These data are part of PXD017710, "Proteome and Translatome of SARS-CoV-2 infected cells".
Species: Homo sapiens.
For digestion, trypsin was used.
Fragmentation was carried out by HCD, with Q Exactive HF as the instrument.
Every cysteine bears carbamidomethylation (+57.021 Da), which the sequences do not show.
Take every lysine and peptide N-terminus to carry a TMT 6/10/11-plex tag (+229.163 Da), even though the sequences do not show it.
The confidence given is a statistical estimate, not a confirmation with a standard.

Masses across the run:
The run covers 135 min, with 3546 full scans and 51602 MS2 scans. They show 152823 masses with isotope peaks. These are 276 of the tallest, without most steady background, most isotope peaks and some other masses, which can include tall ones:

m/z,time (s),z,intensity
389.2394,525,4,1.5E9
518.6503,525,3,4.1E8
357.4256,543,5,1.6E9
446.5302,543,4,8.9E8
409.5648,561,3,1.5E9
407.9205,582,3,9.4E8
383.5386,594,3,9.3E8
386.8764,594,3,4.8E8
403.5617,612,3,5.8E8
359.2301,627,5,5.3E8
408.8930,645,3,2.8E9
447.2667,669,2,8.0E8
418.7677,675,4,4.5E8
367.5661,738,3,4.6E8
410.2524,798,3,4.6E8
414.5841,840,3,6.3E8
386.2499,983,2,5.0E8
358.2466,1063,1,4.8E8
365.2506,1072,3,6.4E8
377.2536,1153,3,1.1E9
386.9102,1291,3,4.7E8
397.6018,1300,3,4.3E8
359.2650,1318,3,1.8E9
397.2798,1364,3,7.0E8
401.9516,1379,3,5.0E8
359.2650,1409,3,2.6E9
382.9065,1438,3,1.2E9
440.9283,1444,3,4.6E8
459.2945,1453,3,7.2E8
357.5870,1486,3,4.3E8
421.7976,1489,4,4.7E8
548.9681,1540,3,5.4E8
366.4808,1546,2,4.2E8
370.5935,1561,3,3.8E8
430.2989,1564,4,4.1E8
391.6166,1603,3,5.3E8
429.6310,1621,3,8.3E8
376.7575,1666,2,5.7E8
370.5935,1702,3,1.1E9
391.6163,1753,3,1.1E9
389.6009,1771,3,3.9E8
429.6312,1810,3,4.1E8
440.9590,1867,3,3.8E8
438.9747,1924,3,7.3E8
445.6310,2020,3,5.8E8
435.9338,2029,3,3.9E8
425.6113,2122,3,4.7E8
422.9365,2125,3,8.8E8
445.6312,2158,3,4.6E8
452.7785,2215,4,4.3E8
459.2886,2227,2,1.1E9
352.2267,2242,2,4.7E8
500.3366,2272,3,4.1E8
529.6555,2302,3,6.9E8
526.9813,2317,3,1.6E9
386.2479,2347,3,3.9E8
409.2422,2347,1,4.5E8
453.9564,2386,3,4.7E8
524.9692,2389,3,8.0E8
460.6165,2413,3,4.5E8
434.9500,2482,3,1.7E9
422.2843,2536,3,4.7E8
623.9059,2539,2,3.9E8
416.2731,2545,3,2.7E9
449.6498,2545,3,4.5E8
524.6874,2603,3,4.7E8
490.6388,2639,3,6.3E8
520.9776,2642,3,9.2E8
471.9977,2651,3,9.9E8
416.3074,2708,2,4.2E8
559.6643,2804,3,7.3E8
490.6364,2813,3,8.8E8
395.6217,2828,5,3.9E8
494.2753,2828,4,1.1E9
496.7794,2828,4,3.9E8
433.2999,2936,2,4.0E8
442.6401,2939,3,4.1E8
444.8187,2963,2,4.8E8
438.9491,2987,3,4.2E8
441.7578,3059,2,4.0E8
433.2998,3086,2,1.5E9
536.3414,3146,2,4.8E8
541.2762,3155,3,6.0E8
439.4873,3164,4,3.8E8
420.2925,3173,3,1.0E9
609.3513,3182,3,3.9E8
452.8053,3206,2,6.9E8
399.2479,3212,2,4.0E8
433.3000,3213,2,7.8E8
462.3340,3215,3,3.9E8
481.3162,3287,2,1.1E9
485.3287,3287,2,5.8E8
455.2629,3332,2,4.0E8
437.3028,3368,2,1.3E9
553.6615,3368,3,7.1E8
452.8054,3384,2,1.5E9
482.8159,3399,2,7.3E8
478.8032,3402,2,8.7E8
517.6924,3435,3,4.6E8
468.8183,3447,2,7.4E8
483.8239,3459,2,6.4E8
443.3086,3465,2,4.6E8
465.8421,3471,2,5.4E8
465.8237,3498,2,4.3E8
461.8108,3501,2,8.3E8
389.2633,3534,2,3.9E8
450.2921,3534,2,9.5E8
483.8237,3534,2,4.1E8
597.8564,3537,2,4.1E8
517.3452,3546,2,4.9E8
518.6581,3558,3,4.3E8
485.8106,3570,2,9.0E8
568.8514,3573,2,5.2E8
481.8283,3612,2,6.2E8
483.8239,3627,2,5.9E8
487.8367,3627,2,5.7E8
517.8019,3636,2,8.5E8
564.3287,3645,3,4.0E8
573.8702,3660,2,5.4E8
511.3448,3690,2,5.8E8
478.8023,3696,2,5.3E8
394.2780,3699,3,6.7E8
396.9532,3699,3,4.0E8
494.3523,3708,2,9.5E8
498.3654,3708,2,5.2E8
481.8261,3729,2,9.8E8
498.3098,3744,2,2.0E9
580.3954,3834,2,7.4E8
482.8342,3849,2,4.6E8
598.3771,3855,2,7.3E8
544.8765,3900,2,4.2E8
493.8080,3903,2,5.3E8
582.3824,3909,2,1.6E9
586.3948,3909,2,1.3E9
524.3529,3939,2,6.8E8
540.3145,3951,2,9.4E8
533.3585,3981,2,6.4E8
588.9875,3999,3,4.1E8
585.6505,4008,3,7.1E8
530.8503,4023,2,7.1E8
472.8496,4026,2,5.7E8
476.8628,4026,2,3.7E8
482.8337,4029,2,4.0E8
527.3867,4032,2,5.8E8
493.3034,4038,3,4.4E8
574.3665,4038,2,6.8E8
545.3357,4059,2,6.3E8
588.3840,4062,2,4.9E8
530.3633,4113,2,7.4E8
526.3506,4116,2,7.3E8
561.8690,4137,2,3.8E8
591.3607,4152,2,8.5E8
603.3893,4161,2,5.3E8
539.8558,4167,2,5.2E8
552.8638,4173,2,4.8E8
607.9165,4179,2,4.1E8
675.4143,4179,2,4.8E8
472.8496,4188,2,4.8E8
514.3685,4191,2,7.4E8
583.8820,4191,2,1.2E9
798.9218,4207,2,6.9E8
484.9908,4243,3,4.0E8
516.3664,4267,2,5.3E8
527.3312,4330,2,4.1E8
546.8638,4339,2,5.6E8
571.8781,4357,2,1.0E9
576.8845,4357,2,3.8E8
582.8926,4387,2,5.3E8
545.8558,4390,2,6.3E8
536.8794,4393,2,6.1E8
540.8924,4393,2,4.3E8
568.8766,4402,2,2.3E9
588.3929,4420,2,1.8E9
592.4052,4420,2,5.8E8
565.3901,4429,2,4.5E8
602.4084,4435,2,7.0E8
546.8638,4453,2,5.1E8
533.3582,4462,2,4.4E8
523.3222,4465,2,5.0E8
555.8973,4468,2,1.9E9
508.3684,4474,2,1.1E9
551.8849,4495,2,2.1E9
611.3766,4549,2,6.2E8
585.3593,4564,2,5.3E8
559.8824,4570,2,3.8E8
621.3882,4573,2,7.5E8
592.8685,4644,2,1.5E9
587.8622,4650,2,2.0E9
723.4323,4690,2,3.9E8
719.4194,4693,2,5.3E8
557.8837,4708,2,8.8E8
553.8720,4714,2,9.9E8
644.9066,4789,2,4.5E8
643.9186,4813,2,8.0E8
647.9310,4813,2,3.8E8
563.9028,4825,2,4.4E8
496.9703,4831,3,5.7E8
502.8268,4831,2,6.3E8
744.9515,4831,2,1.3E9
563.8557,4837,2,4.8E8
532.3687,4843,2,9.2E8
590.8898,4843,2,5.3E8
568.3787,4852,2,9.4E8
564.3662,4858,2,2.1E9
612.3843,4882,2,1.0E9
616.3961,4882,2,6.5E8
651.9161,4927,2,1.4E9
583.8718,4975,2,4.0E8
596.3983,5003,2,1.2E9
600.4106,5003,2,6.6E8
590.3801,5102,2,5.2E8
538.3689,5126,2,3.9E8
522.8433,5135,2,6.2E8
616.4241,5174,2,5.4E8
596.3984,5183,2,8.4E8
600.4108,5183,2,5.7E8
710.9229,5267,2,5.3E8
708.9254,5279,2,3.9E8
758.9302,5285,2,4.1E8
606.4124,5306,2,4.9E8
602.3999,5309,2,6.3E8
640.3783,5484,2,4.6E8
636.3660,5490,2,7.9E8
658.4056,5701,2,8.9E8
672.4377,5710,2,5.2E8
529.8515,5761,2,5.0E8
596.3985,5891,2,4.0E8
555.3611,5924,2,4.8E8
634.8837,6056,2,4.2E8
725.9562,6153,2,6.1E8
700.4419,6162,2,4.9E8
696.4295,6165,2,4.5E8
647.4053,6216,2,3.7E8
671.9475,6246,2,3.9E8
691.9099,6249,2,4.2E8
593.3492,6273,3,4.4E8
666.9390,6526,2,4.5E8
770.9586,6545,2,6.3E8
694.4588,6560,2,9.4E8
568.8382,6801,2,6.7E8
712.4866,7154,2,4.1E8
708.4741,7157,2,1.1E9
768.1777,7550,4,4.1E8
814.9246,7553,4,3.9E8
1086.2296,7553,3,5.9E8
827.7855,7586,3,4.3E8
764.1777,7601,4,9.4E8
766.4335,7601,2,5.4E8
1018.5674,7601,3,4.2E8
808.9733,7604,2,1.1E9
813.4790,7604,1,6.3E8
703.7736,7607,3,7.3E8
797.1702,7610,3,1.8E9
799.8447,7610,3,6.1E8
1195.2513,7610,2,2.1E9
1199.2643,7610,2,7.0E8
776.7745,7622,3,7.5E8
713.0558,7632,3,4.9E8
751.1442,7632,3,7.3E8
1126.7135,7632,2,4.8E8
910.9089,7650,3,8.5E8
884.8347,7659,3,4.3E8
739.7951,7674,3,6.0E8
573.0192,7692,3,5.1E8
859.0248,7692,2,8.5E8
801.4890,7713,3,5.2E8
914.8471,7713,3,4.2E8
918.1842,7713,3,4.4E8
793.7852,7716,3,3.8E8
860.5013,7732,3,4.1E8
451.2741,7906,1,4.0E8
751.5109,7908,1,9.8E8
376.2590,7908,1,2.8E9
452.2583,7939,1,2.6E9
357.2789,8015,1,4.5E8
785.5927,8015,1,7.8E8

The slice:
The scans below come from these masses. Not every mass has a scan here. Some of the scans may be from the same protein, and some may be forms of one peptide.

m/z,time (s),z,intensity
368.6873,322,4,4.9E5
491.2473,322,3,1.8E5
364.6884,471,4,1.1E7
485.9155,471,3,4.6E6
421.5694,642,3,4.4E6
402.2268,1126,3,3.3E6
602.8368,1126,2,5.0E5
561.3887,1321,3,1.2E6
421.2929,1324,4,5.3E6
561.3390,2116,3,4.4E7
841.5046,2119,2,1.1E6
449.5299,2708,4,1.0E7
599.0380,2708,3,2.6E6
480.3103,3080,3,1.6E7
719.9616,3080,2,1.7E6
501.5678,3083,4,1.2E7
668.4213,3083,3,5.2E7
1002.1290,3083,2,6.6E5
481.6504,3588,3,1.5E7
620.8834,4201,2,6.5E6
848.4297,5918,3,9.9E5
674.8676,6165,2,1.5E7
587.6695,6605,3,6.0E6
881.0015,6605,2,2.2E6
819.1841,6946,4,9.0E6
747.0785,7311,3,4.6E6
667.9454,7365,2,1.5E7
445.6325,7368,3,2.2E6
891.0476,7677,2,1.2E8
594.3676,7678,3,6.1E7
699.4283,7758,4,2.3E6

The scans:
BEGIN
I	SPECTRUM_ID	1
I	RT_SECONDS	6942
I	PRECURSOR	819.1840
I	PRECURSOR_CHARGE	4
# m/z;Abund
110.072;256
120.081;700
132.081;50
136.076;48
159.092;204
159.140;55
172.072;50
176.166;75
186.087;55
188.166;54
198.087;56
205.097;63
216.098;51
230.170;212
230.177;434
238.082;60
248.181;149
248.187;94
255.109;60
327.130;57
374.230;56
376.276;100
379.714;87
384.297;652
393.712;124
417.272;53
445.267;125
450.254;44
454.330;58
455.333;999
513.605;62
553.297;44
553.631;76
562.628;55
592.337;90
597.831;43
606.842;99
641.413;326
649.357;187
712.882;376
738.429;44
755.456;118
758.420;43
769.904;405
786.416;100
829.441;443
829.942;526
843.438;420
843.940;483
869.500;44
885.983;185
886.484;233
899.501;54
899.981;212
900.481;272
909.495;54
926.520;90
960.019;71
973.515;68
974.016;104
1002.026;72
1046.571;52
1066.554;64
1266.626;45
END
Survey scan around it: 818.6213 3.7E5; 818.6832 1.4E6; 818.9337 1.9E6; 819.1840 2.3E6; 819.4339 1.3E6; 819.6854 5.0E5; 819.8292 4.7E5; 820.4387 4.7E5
Candidate: unassigned

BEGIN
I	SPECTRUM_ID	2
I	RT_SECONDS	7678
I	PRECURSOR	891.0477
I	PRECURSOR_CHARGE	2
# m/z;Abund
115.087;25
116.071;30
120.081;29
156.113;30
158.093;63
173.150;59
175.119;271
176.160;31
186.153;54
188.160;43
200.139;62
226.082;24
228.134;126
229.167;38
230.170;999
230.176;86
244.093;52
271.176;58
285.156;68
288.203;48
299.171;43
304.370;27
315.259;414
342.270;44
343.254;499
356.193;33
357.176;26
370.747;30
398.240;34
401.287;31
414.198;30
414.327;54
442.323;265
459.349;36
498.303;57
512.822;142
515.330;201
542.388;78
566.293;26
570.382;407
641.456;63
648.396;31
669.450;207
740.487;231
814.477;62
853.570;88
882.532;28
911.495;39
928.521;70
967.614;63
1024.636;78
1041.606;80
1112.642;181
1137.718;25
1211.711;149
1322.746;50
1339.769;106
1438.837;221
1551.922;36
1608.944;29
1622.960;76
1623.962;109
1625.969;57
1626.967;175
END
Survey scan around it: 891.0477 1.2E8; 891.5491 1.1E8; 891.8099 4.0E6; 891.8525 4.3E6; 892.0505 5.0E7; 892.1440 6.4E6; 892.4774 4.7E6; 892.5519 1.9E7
Candidate: IVQVALNGLENILR
Probability: 99%
Fragment assignments:
- 158.093: y_1-NH3
- 175.119: y_1
- 200.139: int VQ-CO
- 226.082: int EN-H2O
- 228.134: int VQ
- 230.170: whole tag
- 244.093: int EN
- 271.176: y_2-NH3
- 285.156: int LNG
- 288.203: y_2
- 299.171: int QVA
- 315.259: a_1
- 343.254: b_1
- 356.193: int ALNG
- 357.176: int LEN
- 398.240: int VQVA
- 401.287: y_3
- 414.198: int NGLE
- 414.327: a_2
- 442.323: b_2
- 498.303: y_4-NH3
- 515.330: y_4
- 542.388: a_3
- 570.382: b_3
- 641.456: a_4
- 669.450: b_4
- 740.487: b_5
- 814.477: y_7
- 853.570: b_6
- 882.532: precursor-NH3(2+)
- 911.495: y_8-NH3
- 928.521: y_8
- 967.614: b_7
- 1024.636: b_8
- 1041.606: y_9
- 1112.642: y_10
- 1137.718: b_9
- 1211.711: y_11
- 1322.746: y_12-NH3
- 1339.769: y_12
- 1438.837: y_13

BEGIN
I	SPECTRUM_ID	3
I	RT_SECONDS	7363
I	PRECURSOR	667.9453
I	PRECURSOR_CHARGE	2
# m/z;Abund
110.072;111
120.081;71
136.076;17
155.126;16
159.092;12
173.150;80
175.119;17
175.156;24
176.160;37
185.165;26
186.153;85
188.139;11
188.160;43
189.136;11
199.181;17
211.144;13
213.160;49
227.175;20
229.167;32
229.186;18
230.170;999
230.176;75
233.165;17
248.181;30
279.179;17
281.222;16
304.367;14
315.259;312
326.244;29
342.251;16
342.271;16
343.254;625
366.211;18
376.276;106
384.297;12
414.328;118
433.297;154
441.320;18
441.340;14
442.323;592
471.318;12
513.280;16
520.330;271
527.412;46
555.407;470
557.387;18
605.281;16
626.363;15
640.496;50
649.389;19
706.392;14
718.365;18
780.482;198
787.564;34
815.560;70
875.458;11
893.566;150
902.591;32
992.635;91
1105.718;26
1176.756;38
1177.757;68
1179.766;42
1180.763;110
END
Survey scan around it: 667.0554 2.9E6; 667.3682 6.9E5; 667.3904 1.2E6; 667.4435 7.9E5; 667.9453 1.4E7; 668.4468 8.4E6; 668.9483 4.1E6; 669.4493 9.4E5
Candidate: LVLLFSGK
Probability: 99%
Fragment assignments:
- 120.081: Imm-F
- 185.165: int VL-CO
- 199.181: int LL-CO
- 213.160: int VL
- 227.175: int LL
- 230.170: whole tag
- 315.259: a_1
- 326.244: int VLL
- 343.254: b_1
- 376.276: y_1
- 414.328: a_2
- 433.297: y_2
- 442.323: b_2
- 520.330: y_3
- 527.412: a_3
- 555.407: b_3
- 649.389: y_4-H2O
- 780.482: y_5
- 787.564: a_5
- 815.560: b_5
- 893.566: y_6
- 902.591: b_6
- 992.635: y_7

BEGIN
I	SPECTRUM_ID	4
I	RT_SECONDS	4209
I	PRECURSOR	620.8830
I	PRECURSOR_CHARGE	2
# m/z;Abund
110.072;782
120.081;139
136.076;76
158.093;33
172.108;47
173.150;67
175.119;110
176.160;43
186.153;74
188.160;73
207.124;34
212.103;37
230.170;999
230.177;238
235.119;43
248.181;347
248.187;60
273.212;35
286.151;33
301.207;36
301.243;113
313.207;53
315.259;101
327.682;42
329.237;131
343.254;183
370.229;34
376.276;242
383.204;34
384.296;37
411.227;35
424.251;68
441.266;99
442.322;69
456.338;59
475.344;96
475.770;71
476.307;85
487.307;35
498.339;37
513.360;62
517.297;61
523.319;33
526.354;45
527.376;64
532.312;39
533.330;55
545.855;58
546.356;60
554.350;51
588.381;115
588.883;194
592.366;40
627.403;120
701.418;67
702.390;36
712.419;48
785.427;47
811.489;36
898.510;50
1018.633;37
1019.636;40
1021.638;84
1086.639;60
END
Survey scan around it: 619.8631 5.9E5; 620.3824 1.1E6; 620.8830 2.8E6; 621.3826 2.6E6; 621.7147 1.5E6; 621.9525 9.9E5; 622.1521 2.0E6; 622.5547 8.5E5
Candidate: LLALSGPGGGR(+14.02)
Probability: 15%
Competing matches: LIPITGGNAR, probability 10%; none of these, probability 75%
Fragment assignments under the best match:
- 172.108: y_1-NH3
- 230.170: whole tag
- 286.151: y_3-NH3
- 315.259: a_1
- 343.254: b_1
- 456.338: b_2
- 527.376: b_3
- 785.427: y_9
- 898.510: y_10

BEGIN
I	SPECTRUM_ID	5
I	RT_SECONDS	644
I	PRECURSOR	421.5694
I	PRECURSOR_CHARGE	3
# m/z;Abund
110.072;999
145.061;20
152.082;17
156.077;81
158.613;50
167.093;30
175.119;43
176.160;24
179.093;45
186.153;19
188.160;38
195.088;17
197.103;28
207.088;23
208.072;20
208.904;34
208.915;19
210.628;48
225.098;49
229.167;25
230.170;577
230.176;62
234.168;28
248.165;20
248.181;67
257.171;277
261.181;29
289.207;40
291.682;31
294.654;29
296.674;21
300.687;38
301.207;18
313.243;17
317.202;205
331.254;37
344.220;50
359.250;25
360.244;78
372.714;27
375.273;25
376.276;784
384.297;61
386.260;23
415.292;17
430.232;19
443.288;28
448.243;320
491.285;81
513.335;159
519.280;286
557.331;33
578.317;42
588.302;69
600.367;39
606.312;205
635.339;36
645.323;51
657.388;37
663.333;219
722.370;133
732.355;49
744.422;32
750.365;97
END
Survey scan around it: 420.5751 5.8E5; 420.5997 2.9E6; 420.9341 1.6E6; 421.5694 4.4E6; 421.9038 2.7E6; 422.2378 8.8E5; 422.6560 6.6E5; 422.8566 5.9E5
Candidate: SMASGSHK
Probability: 99%
Fragment assignments:
- 110.072: Imm-H
- 145.061: int SG
- 197.103: int SH-CO
- 207.088: int SH-H2O
- 225.098: int SH
- 230.170: whole tag
- 257.171: y_2(2+)
- 289.207: a_1
- 291.682: y_3-H2O(2+)
- 300.687: y_3(2+)
- 317.202: b_1
- 359.250: y_1-NH3
- 372.714: y_5(2+)
- 376.276: y_1
- 430.232: b_2-H2O
- 448.243: b_2
- 491.285: a_3
- 513.335: y_2
- 519.280: b_3
- 578.317: a_4
- 588.302: b_4-H2O
- 600.367: y_3
- 606.312: b_4
- 635.339: a_5
- 645.323: b_5-H2O
- 657.388: y_4
- 663.333: b_5
- 722.370: a_6
- 732.355: b_6-H2O
- 744.422: y_5
- 750.365: b_6

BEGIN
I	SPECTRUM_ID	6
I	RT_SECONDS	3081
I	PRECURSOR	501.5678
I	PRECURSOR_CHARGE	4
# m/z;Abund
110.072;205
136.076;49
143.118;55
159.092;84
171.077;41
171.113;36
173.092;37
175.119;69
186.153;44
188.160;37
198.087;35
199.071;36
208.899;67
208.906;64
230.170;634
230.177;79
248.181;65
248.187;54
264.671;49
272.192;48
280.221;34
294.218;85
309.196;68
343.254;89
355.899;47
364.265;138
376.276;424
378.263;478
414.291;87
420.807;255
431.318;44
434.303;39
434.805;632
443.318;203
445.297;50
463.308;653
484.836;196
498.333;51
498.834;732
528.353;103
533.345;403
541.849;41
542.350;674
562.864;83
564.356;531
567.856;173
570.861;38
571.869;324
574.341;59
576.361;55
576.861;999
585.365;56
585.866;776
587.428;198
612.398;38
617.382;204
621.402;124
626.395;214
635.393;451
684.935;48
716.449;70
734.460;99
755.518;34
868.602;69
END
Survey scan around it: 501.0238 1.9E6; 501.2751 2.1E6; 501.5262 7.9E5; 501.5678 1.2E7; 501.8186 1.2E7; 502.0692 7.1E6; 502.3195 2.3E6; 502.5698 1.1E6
Candidate: KPALQSSVVATSK
Probability: 99%
Fragment assignments:
- 143.118: int VA-CO
- 171.113: int VA
- 173.092: int AT
- 230.170: whole tag
- 294.218: b_1(2+)
- 309.196: y_4-H2O(2+)
- 376.276: y_1
- 378.263: b_3(2+)
- 434.805: b_4(2+)
- 445.297: y_2-H2O
- 463.308: y_2
- 498.834: b_5(2+)
- 533.345: b_6-H2O(2+)
- 542.350: b_6(2+)
- 564.356: y_3
- 576.861: b_7-H2O(2+)
- 585.866: b_7(2+)
- 587.428: b_1
- 617.382: y_4-H2O
- 626.395: b_8-H2O(2+)
- 635.393: y_4
- 684.935: b_9(2+)
- 716.449: y_5-H2O
- 734.460: y_5
- 755.518: b_3
- 868.602: b_4

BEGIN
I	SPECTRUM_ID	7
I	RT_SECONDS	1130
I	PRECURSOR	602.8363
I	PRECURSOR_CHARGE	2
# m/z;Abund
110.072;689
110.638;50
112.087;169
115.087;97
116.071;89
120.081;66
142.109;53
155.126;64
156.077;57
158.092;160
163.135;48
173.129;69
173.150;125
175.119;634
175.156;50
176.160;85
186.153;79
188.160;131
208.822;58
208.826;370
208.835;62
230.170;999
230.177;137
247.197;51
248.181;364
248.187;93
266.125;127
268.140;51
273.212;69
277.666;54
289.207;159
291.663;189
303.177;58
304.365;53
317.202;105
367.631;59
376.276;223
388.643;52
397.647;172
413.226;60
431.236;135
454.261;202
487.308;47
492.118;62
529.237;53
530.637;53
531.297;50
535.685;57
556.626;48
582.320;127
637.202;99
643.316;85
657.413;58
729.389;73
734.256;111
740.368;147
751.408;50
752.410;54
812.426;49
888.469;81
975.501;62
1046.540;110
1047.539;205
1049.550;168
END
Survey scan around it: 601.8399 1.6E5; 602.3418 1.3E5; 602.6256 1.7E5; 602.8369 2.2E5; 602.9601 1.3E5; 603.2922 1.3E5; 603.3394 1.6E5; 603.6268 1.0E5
Candidate: SHQFTSLR
Probability: 95%
Fragment assignments:
- 110.072: Imm-H
- 112.087: Imm-R-NH3
- 120.081: Imm-F
- 158.092: y_1-NH3
- 175.119: y_1
- 230.170: whole tag
- 289.207: a_1
- 303.177: y_5-H2O(2+)
- 317.202: b_1
- 454.261: b_2
- 582.320: b_3
- 729.389: b_4
- 751.408: y_6
- 812.426: b_5-H2O
- 888.469: y_7

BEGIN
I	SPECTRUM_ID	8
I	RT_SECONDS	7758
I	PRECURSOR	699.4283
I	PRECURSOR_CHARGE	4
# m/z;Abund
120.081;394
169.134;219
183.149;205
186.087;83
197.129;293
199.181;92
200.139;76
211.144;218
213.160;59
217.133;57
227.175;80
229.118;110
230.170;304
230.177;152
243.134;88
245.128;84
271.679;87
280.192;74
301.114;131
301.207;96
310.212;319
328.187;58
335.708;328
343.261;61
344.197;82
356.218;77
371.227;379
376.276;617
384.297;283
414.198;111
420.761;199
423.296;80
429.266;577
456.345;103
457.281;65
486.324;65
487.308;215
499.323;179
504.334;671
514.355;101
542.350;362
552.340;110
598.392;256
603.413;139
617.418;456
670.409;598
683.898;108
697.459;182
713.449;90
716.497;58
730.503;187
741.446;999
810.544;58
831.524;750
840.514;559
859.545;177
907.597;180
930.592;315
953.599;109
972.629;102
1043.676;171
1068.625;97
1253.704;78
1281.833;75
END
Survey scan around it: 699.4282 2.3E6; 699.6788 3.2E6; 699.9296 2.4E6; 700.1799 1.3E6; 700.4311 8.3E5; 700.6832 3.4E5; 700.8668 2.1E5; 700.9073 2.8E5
Candidate: AQIQAVIDANIFPVLIEILQK
Probability: 99%
Fragment assignments:
- 120.081: Imm-F
- 169.134: int PV-CO
- 186.087: int AN
- 197.129: int PV
- 199.181: int LI-CO
- 213.160: int VI
- 217.133: int FP-CO
- 227.175: int LI
- 229.118: int ID
- 230.170: whole tag
- 243.134: int IE
- 245.128: int FP
- 301.114: int DAN
- 301.207: b_1
- 310.212: int PVL
- 328.187: int VID
- 344.197: int FPV
- 356.218: int LIE
- 376.276: y_1
- 414.198: int IDAN
- 423.296: int PVLI
- 429.266: b_2
- 457.281: int IFPV
- 486.324: y_2-H2O
- 487.308: y_2-NH3
- 504.334: y_2
- 514.355: a_3
- 542.350: b_3
- 552.340: int PVLIE
- 617.418: y_3
- 670.409: b_4
- 713.449: a_5
- 730.503: y_4
- 741.446: b_5
- 840.514: b_6
- 859.545: y_5
- 953.599: b_7
- 972.629: y_6
- 1068.625: b_8
- 1253.704: b_10
- 1281.833: y_9

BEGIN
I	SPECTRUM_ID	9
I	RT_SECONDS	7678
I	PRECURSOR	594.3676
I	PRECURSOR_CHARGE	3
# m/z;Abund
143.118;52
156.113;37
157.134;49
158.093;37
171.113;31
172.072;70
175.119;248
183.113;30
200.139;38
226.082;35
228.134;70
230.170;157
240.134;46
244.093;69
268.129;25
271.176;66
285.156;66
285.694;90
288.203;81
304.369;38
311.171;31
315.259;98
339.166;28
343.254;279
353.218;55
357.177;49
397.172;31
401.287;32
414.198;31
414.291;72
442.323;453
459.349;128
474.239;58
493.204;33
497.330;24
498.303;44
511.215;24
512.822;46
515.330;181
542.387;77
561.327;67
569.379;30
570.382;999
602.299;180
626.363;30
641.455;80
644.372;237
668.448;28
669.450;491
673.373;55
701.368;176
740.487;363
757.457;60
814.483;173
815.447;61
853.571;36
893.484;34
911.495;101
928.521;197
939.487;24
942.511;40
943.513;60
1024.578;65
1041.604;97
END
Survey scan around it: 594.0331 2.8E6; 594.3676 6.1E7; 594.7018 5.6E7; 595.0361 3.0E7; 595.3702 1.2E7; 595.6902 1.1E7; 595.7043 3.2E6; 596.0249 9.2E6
The same neutral mass as scan 2, at another charge and at about the same time. Shared peaks include scan 2's b_6, y_1, y_2, y_3, y_4, y_7, y_8 and y_9.
Candidate: IVQVALNGLENILR
Probability: 99%
Fragment assignments:
- 143.118: int VA-CO
- 158.093: y_1-NH3
- 171.113: int VA
- 172.072: int NG
- 175.119: y_1
- 200.139: int VQ-CO
- 226.082: int EN-H2O
- 228.134: int VQ
- 230.170: whole tag
- 244.093: int EN
- 271.176: y_2-NH3
- 285.156: int LNG
- 288.203: y_2
- 315.259: a_1
- 339.166: int LEN-H2O
- 343.254: b_1
- 357.177: int LEN
- 401.287: y_3
- 414.198: int NGLE
- 442.323: b_2
- 498.303: y_4-NH3
- 515.330: y_4
- 542.387: a_3
- 570.382: b_3
- 626.363: y_5-H2O
- 641.455: a_4
- 644.372: y_5
- 669.450: b_4
- 740.487: b_5
- 757.457: y_6
- 814.483: y_7
- 853.571: b_6
- 911.495: y_8-NH3
- 928.521: y_8
- 1024.578: y_9-NH3
- 1041.604: y_9

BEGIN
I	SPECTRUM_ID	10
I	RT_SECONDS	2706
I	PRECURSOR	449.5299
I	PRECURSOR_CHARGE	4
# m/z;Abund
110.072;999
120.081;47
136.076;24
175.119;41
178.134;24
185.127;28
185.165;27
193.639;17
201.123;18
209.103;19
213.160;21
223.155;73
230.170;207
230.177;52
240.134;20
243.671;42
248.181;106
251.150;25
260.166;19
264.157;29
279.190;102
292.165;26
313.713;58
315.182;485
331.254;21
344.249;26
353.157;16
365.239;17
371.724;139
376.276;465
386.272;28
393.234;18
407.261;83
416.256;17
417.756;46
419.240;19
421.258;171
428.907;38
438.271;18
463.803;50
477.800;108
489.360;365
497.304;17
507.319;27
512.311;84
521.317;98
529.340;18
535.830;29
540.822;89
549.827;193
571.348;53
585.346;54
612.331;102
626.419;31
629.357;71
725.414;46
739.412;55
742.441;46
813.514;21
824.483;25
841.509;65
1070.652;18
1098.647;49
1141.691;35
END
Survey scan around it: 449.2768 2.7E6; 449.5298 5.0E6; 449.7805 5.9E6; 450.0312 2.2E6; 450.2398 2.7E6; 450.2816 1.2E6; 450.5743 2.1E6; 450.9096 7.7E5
Candidate: RQDIVLSGAHIK
Probability: 99%
Fragment assignments:
- 110.072: Imm-H
- 185.165: int IV-CO
- 193.639: b_1(2+)
- 201.123: int LS
- 209.103: int AH
- 213.160: int IV
- 223.155: int HI-CO
- 230.170: whole tag
- 251.150: int HI
- 313.713: y_3(2+)
- 315.182: b_3(2+)
- 353.157: int SGAH
- 371.724: b_4(2+)
- 376.276: y_1
- 386.272: b_1
- 421.258: b_5(2+)
- 477.800: b_6(2+)
- 489.360: y_2
- 497.304: b_2-NH3
- 512.311: b_7-H2O(2+)
- 521.317: b_7(2+)
- 540.822: b_8-H2O(2+)
- 549.827: b_8(2+)
- 585.346: b_9(2+)
- 612.331: b_3-NH3
- 626.419: y_3
- 629.357: b_3
- 725.414: b_4-NH3
- 742.441: b_4
- 813.514: a_5
- 824.483: b_5-NH3
- 841.509: b_5
- 1070.652: a_8
- 1098.647: b_8

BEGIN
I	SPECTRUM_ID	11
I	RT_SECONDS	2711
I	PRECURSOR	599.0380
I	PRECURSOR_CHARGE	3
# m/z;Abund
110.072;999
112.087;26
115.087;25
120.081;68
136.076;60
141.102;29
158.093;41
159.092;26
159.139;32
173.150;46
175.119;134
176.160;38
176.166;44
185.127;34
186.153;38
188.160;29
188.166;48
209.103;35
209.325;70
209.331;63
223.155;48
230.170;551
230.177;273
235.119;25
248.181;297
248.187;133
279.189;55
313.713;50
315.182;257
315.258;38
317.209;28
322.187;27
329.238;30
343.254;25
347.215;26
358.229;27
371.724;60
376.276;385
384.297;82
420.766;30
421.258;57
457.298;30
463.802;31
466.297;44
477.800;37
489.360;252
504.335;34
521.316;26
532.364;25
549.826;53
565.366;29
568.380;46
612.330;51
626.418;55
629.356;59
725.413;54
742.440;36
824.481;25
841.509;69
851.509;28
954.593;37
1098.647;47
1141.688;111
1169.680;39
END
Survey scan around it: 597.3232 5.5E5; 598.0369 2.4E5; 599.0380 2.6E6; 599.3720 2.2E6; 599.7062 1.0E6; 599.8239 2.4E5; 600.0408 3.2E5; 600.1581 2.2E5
The same neutral mass as scan 10, at another charge and at about the same time. Shared peaks include scan 10's b_6(2+), b_7(2+), b_8, b_8(2+), y_1, y_2, y_3 and y_3(2+).
Candidate: RQDIVLSGAHIK
Probability: 99%
Fragment assignments:
- 110.072: Imm-H
- 112.087: Imm-R-NH3
- 209.103: int AH
- 230.170: whole tag
- 313.713: y_3(2+)
- 315.182: b_3(2+)
- 322.187: int AHI
- 371.724: b_4(2+)
- 376.276: y_1
- 421.258: b_5(2+)
- 477.800: b_6(2+)
- 489.360: y_2
- 521.316: b_7(2+)
- 549.826: b_8(2+)
- 612.330: b_3-NH3
- 626.418: y_3
- 629.356: b_3
- 725.413: b_4-NH3
- 742.440: b_4
- 824.481: b_5-NH3
- 841.509: b_5
- 954.593: b_6
- 1098.647: b_8
- 1141.688: a_9
- 1169.680: b_9

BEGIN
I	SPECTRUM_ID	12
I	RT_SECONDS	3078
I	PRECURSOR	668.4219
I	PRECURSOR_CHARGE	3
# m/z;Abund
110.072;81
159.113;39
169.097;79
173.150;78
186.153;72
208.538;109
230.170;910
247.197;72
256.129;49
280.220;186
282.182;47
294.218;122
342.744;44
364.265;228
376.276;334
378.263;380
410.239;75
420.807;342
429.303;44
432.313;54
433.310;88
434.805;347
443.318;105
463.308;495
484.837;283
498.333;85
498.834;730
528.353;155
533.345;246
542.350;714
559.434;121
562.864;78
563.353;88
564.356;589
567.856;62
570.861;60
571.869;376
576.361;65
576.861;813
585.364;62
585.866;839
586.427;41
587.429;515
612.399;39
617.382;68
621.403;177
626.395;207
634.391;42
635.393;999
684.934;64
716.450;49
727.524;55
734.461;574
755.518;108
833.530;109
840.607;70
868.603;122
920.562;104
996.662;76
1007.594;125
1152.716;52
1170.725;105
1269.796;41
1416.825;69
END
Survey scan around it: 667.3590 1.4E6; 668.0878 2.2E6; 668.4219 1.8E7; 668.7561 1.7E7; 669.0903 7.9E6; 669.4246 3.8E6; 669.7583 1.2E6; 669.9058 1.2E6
The same neutral mass as scan 6, in a different charge state and at about the same time. The peaks in common include that scan's b_6(2+), b_7(2+), b_9(2+), y_1, y_2, y_3, y_4 and y_5.
Candidate: KPALQSSVVATSK
Probability: 99%
Fragment assignments:
- 169.097: int PA
- 230.170: whole tag
- 282.182: int PAL
- 294.218: b_1(2+)
- 342.744: b_2(2+)
- 376.276: y_1
- 378.263: b_3(2+)
- 410.239: int PALQ
- 434.805: b_4(2+)
- 463.308: y_2
- 498.834: b_5(2+)
- 533.345: b_6-H2O(2+)
- 542.350: b_6(2+)
- 559.434: a_1
- 564.356: y_3
- 576.861: b_7-H2O(2+)
- 585.866: b_7(2+)
- 587.429: b_1
- 617.382: y_4-H2O
- 626.395: b_8-H2O(2+)
- 635.393: y_4
- 684.934: b_9(2+)
- 716.450: y_5-H2O
- 727.524: a_3
- 734.461: y_5
- 755.518: b_3
- 833.530: y_6
- 840.607: a_4
- 868.603: b_4
- 920.562: y_7
- 996.662: b_5
- 1007.594: y_8
- 1152.716: b_7-H2O
- 1170.725: b_7
- 1269.796: b_8
- 1416.825: y_12

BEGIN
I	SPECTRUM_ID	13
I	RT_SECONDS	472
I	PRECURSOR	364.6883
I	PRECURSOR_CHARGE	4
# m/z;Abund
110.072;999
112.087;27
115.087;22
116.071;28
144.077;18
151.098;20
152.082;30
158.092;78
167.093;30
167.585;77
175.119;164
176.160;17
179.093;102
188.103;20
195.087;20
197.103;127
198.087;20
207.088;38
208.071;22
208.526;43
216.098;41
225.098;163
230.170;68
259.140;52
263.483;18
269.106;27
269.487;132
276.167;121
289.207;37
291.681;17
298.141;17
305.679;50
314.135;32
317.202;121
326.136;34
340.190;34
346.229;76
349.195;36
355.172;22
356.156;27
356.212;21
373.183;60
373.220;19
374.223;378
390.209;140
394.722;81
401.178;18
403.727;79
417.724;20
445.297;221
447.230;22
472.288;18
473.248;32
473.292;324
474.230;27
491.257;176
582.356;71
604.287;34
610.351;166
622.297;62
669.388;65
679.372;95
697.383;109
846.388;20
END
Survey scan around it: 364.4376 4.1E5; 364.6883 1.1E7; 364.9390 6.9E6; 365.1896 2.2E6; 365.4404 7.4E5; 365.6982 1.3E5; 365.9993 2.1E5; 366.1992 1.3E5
Candidate: SGVHSHMTNTR
Probability: 99%
Fragment assignments:
- 110.072: Imm-H
- 112.087: Imm-R-NH3
- 158.092: y_1-NH3
- 175.119: y_1
- 188.103: int TN-CO
- 197.103: int HS-CO
- 198.087: int TN-H2O
- 207.088: int HS-H2O
- 216.098: int TN
- 225.098: int HS
- 230.170: whole tag
- 259.140: y_2-NH3
- 269.106: int HM
- 276.167: y_2
- 289.207: a_1
- 305.679: b_4(2+)
- 317.202: b_1
- 340.190: b_5-H2O(2+)
- 346.229: a_2
- 349.195: b_5(2+)
- 356.212: b_2-H2O
- 373.183: y_3-NH3
- 374.223: b_2
- 390.209: y_3
- 417.724: b_6(2+)
- 445.297: a_3
- 473.248: y_4-H2O
- 473.292: b_3
- 474.230: y_4-NH3
- 491.257: y_4
- 582.356: a_4
- 604.287: y_5-H2O
- 610.351: b_4
- 622.297: y_5
- 669.388: a_5
- 679.372: b_5-H2O
- 697.383: b_5
- 846.388: y_7

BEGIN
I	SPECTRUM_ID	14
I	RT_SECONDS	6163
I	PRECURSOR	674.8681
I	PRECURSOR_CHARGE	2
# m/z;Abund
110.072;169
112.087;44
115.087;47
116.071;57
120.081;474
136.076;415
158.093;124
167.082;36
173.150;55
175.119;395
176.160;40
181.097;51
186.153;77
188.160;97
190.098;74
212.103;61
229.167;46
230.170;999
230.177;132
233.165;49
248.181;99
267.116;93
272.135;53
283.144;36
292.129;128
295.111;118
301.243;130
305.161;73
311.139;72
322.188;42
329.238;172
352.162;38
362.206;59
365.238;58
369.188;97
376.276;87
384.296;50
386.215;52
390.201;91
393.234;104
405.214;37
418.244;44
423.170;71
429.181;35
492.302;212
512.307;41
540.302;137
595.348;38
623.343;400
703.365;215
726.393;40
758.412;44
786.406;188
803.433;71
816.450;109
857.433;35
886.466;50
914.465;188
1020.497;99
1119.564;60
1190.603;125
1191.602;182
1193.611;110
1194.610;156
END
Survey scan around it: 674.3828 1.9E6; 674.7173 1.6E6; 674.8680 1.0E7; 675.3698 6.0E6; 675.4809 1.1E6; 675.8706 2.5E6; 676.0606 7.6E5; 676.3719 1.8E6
Candidate: VYMYQLFR
Probability: 99%
Fragment assignments:
- 112.087: Imm-R-NH3
- 120.081: Imm-F
- 136.076: Imm-Y
- 158.093: y_1-NH3
- 175.119: y_1
- 230.170: whole tag
- 301.243: a_1
- 305.161: y_2-NH3
- 322.188: y_2
- 329.238: b_1
- 405.214: int YQL
- 418.244: y_3-NH3
- 423.170: int MYQ
- 492.302: b_2
- 595.348: a_3
- 623.343: b_3
- 726.393: y_5
- 758.412: a_4
- 786.406: b_4
- 857.433: y_6
- 886.466: a_5
- 914.465: b_5
- 1020.497: y_7

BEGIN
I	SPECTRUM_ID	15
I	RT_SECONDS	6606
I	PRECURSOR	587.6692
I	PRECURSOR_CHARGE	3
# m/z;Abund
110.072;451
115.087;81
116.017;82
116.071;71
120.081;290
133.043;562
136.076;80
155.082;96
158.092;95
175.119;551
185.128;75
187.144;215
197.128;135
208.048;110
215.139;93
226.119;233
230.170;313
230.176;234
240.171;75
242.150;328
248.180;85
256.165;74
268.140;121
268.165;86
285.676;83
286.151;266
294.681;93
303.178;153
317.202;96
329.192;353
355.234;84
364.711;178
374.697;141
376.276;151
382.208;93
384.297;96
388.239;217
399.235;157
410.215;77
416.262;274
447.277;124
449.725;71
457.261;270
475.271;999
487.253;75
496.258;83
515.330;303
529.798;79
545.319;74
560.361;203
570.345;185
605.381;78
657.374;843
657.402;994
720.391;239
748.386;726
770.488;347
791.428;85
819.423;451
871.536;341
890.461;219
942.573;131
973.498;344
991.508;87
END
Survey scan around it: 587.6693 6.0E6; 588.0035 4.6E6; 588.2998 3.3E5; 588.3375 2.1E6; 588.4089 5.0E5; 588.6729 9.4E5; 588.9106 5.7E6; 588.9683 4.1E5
Candidate: SASLCAATLAAVLQR
Probability: 99%
Fragment assignments:
- 133.043: Imm-C(cam)
- 158.092: y_1-NH3
- 175.119: y_1
- 185.128: int LA
- 187.144: int TL-CO
- 197.128: int TL-H2O
- 215.139: int TL
- 230.170: whole tag
- 242.150: int LQ
- 256.165: int LAA
- 286.151: y_2-NH3
- 303.178: y_2
- 317.202: b_1
- 355.234: int LAAV
- 388.239: b_2
- 399.235: y_3-NH3
- 416.262: y_3
- 447.277: a_3
- 457.261: b_3-H2O
- 475.271: b_3
- 515.330: y_4
- 570.345: b_4-H2O
- 657.402: y_6
- 720.391: a_5
- 748.386: b_5
- 770.488: y_7
- 791.428: a_6
- 819.423: b_6
- 871.536: y_8
- 890.461: b_7
- 942.573: y_9
- 973.498: b_8-H2O
- 991.508: b_8

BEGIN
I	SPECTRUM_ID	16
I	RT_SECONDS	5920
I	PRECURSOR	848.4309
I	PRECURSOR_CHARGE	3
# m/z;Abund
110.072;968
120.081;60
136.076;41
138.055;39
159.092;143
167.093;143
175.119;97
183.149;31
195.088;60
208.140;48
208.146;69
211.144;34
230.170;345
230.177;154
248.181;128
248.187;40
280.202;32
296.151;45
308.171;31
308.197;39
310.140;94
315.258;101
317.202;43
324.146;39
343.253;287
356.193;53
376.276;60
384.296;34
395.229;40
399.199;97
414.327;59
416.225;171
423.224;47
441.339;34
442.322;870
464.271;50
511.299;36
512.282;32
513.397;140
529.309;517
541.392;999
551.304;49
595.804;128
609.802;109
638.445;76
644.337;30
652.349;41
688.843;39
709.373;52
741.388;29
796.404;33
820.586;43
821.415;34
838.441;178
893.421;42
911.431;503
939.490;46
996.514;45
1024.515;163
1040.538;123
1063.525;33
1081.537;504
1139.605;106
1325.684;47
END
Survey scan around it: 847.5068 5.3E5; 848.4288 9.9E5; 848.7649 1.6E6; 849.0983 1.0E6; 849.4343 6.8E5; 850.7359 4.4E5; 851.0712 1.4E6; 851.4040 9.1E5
Candidate: SFSTGSDLGHWVTTPPDIPGSR
Probability: 99%
Fragment assignments:
- 110.072: Imm-H
- 120.081: Imm-F
- 159.092: Imm-W
- 167.093: int GH-CO
- 175.119: y_1
- 183.149: int IP-CO
- 195.088: int GH
- 211.144: int IP
- 230.170: whole tag
- 296.151: int HW-CO
- 308.171: int LGH
- 310.140: int PPD
- 317.202: b_1
- 324.146: int HW
- 399.199: y_4-NH3
- 416.225: y_4
- 423.224: int PPDI
- 464.271: b_2
- 511.299: y_5-H2O
- 512.282: y_5-NH3
- 529.309: y_5
- 551.304: b_3
- 609.802: b_10(2+)
- 644.337: y_6
- 652.349: b_4
- 709.373: b_5
- 741.388: y_7
- 796.404: b_6
- 821.415: y_8-NH3
- 838.441: y_8
- 893.421: b_7-H2O
- 911.431: b_7
- 939.490: y_9
- 996.514: a_8
- 1024.515: b_8
- 1040.538: y_10
- 1063.525: b_9-H2O
- 1081.537: b_9
- 1139.605: y_11
- 1325.684: y_12

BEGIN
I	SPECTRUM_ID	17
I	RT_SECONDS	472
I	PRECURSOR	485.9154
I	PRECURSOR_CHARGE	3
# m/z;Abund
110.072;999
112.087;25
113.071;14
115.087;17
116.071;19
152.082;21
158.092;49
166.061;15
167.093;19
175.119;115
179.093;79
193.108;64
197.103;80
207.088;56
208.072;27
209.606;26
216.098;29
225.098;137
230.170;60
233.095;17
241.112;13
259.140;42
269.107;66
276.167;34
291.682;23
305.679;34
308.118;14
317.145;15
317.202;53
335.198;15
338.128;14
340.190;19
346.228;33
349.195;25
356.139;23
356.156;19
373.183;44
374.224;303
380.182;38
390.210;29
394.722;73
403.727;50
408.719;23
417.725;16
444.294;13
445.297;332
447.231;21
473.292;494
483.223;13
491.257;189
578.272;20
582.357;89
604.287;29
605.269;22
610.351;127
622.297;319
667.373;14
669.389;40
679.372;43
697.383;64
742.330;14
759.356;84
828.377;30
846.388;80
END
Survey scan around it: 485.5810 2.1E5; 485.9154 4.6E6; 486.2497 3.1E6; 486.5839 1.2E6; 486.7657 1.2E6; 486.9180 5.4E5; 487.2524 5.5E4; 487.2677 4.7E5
The same neutral mass as scan 13, in a different charge state and at about the same time. The peaks in common include scan 13's b_5(2+), b_6(2+), y_1, y_2, y_3, y_4, y_5 and y_7.
Candidate: SGVHSHMTNTR
Probability: 99%
Fragment assignments:
- 110.072: Imm-H
- 112.087: Imm-R-NH3
- 158.092: y_1-NH3
- 175.119: y_1
- 197.103: int HS-CO
- 207.088: int HS-H2O
- 216.098: int TN
- 225.098: int HS
- 230.170: whole tag
- 233.095: int MT
- 241.112: int HM-CO
- 259.140: y_2-NH3
- 269.107: int HM
- 276.167: y_2
- 305.679: b_4(2+)
- 317.145: int TNT
- 317.202: b_1
- 338.128: int SHM-H2O
- 340.190: b_5-H2O(2+)
- 346.228: a_2
- 349.195: b_5(2+)
- 356.139: int SHM
- 373.183: y_3-NH3
- 374.224: b_2
- 380.182: y_6(2+)
- 390.210: y_3
- 408.719: b_6-H2O(2+)
- 417.725: b_6(2+)
- 445.297: a_3
- 473.292: b_3
- 483.223: y_8-H2O(2+)
- 491.257: y_4
- 582.357: a_4
- 604.287: y_5-H2O
- 605.269: y_5-NH3
- 610.351: b_4
- 622.297: y_5
- 669.389: a_5
- 679.372: b_5-H2O
- 697.383: b_5
- 742.330: y_6-NH3
- 759.356: y_6
- 828.377: y_7-H2O
- 846.388: y_7

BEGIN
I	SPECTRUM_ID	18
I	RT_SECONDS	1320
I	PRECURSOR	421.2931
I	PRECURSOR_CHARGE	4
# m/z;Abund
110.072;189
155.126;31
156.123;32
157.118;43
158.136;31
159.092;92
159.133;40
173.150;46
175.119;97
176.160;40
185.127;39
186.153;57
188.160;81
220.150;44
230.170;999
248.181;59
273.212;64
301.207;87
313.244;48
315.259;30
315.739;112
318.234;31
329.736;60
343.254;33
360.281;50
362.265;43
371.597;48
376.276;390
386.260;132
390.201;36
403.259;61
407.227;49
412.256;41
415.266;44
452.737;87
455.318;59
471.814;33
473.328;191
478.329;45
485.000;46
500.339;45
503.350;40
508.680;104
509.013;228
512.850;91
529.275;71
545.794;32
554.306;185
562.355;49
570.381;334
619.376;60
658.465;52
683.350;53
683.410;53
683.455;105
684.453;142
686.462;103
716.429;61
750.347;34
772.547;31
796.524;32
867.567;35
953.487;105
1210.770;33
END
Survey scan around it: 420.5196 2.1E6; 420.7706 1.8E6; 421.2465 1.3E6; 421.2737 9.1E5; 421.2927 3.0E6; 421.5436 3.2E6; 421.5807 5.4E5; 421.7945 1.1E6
Candidate: AKPKPPK
Probability: 99%
Fragment assignments:
- 230.170: whole tag
- 273.212: a_1
- 301.207: b_1
- 329.736: b_2(2+)
- 371.597: b_4(3+)
- 376.276: y_1
- 455.318: y_2-H2O
- 473.328: y_2
- 512.850: y_5(2+)
- 570.381: y_3
- 658.465: b_2

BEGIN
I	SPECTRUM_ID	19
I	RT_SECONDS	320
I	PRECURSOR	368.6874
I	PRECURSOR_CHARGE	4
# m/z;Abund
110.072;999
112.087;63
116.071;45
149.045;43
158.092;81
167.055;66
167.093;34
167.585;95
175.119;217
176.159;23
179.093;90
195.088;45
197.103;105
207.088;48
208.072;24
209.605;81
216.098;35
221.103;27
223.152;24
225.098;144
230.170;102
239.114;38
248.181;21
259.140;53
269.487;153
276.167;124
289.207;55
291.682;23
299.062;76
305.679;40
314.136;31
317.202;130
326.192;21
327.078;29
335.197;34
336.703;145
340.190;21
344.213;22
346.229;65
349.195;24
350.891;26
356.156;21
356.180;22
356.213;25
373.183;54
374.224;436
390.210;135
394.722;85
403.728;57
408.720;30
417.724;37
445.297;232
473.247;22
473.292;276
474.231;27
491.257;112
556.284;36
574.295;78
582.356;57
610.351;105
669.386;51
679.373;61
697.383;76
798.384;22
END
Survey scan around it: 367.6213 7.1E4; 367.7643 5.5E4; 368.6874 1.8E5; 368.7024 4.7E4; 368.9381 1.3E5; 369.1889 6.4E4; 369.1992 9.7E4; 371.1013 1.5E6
Compared with scan 17, this peptide measures about 16.00 Da heavier. Shared peaks include scan 17's b_4(2+), b_5, b_5(2+), b_6(2+), y_1, y_2, y_3 and y_4.
Candidate: SGVHSHM(+15.99)TNTR
Probability: 99%
Fragment assignments:
- 110.072: Imm-H
- 112.087: Imm-R-NH3
- 158.092: y_1-NH3
- 175.119: y_1
- 197.103: int HS-CO
- 207.088: int HS-H2O
- 216.098: int TN
- 225.098: int HS
- 230.170: whole tag
- 259.140: y_2-NH3
- 276.167: y_2
- 289.207: a_1
- 305.679: b_4(2+)
- 317.202: b_1
- 340.190: b_5-H2O(2+)
- 346.229: a_2
- 349.195: b_5(2+)
- 356.213: b_2-H2O
- 373.183: y_3-NH3
- 374.224: b_2
- 390.210: y_3
- 408.720: b_6-H2O(2+)
- 417.724: b_6(2+)
- 445.297: a_3
- 473.247: y_4-H2O
- 473.292: b_3
- 474.231: y_4-NH3
- 491.257: y_4
- 574.295: y_5-CH4SO
- 582.356: a_4
- 610.351: b_4
- 669.386: a_5
- 679.373: b_5-H2O
- 697.383: b_5
- 798.384: y_7-CH4SO

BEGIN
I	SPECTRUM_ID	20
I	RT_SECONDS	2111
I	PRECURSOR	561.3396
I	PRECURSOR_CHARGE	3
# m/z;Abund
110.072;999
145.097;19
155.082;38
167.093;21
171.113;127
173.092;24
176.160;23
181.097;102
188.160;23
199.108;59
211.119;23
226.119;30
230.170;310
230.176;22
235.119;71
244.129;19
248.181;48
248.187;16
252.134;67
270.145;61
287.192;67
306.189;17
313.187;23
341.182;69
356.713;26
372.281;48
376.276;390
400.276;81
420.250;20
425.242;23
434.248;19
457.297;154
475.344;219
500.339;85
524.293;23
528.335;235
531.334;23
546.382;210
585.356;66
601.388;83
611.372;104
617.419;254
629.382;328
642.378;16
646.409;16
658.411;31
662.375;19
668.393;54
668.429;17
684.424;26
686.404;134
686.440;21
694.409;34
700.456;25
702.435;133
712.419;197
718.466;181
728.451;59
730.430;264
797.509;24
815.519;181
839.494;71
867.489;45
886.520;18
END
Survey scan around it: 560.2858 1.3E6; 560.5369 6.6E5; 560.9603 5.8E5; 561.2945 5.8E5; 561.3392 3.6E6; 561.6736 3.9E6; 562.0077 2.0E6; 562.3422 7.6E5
Candidate: GLGATTHPTAAVK
Probability: 99%
Fragment assignments:
- 110.072: Imm-H
- 145.097: int AT-CO
- 155.082: int AT-H2O
- 171.113: int LG
- 173.092: int AT
- 181.097: int PT-H2O
- 199.108: int PT
- 226.119: int TAA-H2O
- 230.170: whole tag
- 235.119: int HP
- 244.129: int TAA
- 252.134: int PTA-H2O
- 270.145: int PTA
- 287.192: b_1
- 341.182: int PTAA
- 372.281: a_2
- 376.276: y_1
- 400.276: b_2
- 425.242: b_7-H2O(2+)
- 434.248: b_7(2+)
- 457.297: b_3
- 475.344: y_2
- 500.339: a_4
- 524.293: b_9-H2O(2+)
- 528.335: b_4
- 546.382: y_3
- 601.388: a_5
- 611.372: b_5-H2O
- 617.419: y_4
- 629.382: b_5
- 700.456: y_5-H2O
- 702.435: a_6
- 712.419: b_6-H2O
- 718.466: y_5
- 730.430: b_6
- 797.509: y_6-H2O
- 815.519: y_6
- 839.494: a_7
- 867.489: b_7

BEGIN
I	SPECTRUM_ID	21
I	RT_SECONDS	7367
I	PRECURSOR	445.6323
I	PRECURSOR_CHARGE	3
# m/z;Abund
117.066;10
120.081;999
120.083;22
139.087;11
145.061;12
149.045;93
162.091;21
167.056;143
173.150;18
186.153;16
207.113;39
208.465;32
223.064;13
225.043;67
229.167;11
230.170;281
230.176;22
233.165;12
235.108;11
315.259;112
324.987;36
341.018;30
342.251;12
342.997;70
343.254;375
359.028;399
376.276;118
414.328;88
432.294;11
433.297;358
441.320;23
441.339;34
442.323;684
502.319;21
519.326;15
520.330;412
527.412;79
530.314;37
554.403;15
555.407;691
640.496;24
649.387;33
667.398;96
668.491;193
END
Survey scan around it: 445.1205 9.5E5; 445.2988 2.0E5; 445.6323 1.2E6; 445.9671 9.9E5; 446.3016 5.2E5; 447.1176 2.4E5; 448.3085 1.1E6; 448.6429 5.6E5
The same neutral mass as scan 3, in a different charge state and at about the same time. The peaks in common include that scan's b_1, b_2, b_3, y_1, y_2 and y_3.
Candidate: LVLLFSGK
Probability: 99%
Fragment assignments:
- 117.066: int SG-CO
- 120.081: Imm-F
- 145.061: int SG
- 207.113: int FS-CO
- 230.170: whole tag
- 235.108: int FS
- 315.259: a_1
- 343.254: b_1
- 376.276: y_1
- 414.328: a_2
- 433.297: y_2
- 442.323: b_2
- 502.319: y_3-H2O
- 520.330: y_3
- 527.412: a_3
- 555.407: b_3
- 640.496: a_4
- 649.387: y_4-H2O
- 667.398: y_4
- 668.491: b_4

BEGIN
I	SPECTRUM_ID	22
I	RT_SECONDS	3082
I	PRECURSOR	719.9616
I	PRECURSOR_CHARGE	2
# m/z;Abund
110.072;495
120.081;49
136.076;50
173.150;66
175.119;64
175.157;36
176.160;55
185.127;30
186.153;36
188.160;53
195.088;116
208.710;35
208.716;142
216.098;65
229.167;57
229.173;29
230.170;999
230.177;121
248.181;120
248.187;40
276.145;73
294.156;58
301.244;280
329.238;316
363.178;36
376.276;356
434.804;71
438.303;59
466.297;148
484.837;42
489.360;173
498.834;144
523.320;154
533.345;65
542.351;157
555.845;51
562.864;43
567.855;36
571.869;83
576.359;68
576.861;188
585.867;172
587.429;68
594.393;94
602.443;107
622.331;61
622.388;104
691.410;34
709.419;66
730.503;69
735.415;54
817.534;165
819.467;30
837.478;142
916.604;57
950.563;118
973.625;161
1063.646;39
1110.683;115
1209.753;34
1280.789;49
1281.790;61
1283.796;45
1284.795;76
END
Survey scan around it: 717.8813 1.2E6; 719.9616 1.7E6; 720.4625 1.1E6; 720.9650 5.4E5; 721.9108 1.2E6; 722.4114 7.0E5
Candidate: VHGVSQLIK
Probability: 99%
Fragment assignments:
- 110.072: Imm-H
- 195.088: int HG
- 216.098: int SQ
- 230.170: whole tag
- 294.156: int HGV
- 301.244: a_1
- 329.238: b_1
- 376.276: y_1
- 438.303: a_2
- 466.297: b_2
- 489.360: y_2
- 523.320: b_3
- 555.845: y_8(2+)
- 594.393: a_4
- 602.443: y_3
- 622.388: b_4
- 691.410: b_5-H2O
- 709.419: b_5
- 730.503: y_4
- 817.534: y_5
- 819.467: b_6-H2O
- 837.478: b_6
- 916.604: y_6
- 950.563: b_7
- 973.625: y_7
- 1063.646: b_8
- 1110.683: y_8

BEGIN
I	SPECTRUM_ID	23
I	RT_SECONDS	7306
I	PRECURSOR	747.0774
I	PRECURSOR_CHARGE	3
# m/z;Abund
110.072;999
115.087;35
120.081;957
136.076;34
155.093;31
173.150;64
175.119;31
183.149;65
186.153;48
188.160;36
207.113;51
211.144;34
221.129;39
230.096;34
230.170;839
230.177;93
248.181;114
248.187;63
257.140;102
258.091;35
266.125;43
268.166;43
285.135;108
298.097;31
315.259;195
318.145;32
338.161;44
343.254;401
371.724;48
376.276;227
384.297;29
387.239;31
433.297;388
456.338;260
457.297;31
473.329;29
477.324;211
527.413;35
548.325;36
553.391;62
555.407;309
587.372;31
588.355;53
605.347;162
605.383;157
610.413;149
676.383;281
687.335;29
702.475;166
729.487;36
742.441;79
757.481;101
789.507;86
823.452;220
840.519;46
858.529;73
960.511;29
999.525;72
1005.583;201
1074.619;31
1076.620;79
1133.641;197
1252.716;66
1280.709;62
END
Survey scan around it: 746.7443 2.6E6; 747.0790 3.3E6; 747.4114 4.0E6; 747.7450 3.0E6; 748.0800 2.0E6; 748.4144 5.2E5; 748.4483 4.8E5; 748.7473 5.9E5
Candidate: LPLGFTFSFPCHQTK via the M+1 peak
Probability: 98%
Fragment assignments:
- 110.072: Imm-H
- 120.081: Imm-F
- 183.149: int PL-CO
- 211.144: int PL
- 230.096: int PC-CO
- 230.170: whole tag
- 258.091: int PC
- 266.125: int HQ
- 268.166: int PLG
- 298.097: int CH
- 315.259: a_1
- 343.254: b_1
- 371.724: y_4(2+)
- 376.276: y_1
- 477.324: y_2
- 553.391: b_3
- 587.372: y_3-H2O
- 588.355: y_3-NH3
- 605.383: y_3
- 610.413: b_4
- 729.487: a_5
- 742.441: y_4
- 757.481: b_5
- 840.519: b_6-H2O
- 858.529: b_6
- 999.525: y_6
- 1074.619: b_8-H2O

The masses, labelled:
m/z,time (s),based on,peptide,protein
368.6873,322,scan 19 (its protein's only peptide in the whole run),SGVHSHM(+15.99)TNTR,OPLAH (rests on one peptide)
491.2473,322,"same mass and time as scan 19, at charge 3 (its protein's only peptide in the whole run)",SGVHSHM(+15.99)TNTR,OPLAH (rests on one peptide)
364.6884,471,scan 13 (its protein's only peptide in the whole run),SGVHSHMTNTR,OPLAH (rests on one peptide)
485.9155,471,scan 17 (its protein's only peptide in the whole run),SGVHSHMTNTR,OPLAH (rests on one peptide)
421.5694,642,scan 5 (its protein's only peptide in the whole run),SMASGSHK,DENND11 (rests on one peptide)
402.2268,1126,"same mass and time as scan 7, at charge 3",SHQFTSLR,KIF1B
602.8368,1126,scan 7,SHQFTSLR,KIF1B
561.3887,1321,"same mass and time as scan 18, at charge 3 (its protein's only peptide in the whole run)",AKPKPPK,TBC1D10A (rests on one peptide)
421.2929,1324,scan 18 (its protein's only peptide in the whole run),AKPKPPK,TBC1D10A (rests on one peptide)
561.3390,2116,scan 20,GLGATTHPTAAVK,HK2
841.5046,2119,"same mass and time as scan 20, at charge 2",GLGATTHPTAAVK,HK2
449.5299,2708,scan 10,RQDIVLSGAHIK,KIF1B
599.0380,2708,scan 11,RQDIVLSGAHIK,KIF1B
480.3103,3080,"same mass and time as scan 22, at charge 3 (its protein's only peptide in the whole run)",VHGVSQLIK,LCMT1 (rests on one peptide)
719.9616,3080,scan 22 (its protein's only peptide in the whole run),VHGVSQLIK,LCMT1 (rests on one peptide)
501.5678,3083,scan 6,KPALQSSVVATSK,PNN
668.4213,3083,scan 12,KPALQSSVVATSK,PNN
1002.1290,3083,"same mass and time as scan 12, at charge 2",KPALQSSVVATSK,PNN
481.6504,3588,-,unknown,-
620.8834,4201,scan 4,LLALSGPGGGR(+14.02) (only a guess),"PNN, if the peptide is right"
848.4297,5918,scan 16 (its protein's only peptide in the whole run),SFSTGSDLGHWVTTPPDIPGSR,SLC25A46 (rests on one peptide)
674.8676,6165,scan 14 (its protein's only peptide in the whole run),VYMYQLFR,GSK3A (rests on one peptide)
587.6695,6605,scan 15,SASLCAATLAAVLQR,HK2
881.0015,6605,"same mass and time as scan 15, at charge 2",SASLCAATLAAVLQR,HK2
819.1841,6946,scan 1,unknown,-
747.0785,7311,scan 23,LPLGFTFSFPCHQTK via the M+1 peak,HK2
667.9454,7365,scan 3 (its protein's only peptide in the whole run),LVLLFSGK,PMVK (rests on one peptide)
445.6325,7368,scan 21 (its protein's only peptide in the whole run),LVLLFSGK,PMVK (rests on one peptide)
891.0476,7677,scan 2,IVQVALNGLENILR,KPNA6 (or a close relative)
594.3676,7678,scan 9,IVQVALNGLENILR,KPNA6 (or a close relative)
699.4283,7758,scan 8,AQIQAVIDANIFPVLIEILQK,KPNA6 (or a close relative)

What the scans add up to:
- Scans 2, 8 and 9: 2 peptides of Importin subunit alpha-7 (KPNA6, O60684). These scans cover residues 369-389 and 437-450 of its 536 residues. Each could also come from a close relative.
- Scans 7, 10 and 11: 2 peptides of Kinesin-like protein KIF1B (KIF1B, O60333). These scans cover residues 566-577 and 756-763 of its 1816 residues.
- Scans 15, 20 and 23: 3 peptides of Hexokinase-2 (HK2, P52789). These scans cover residues 50-62, 148-162 and 382-396 of its 917 residues.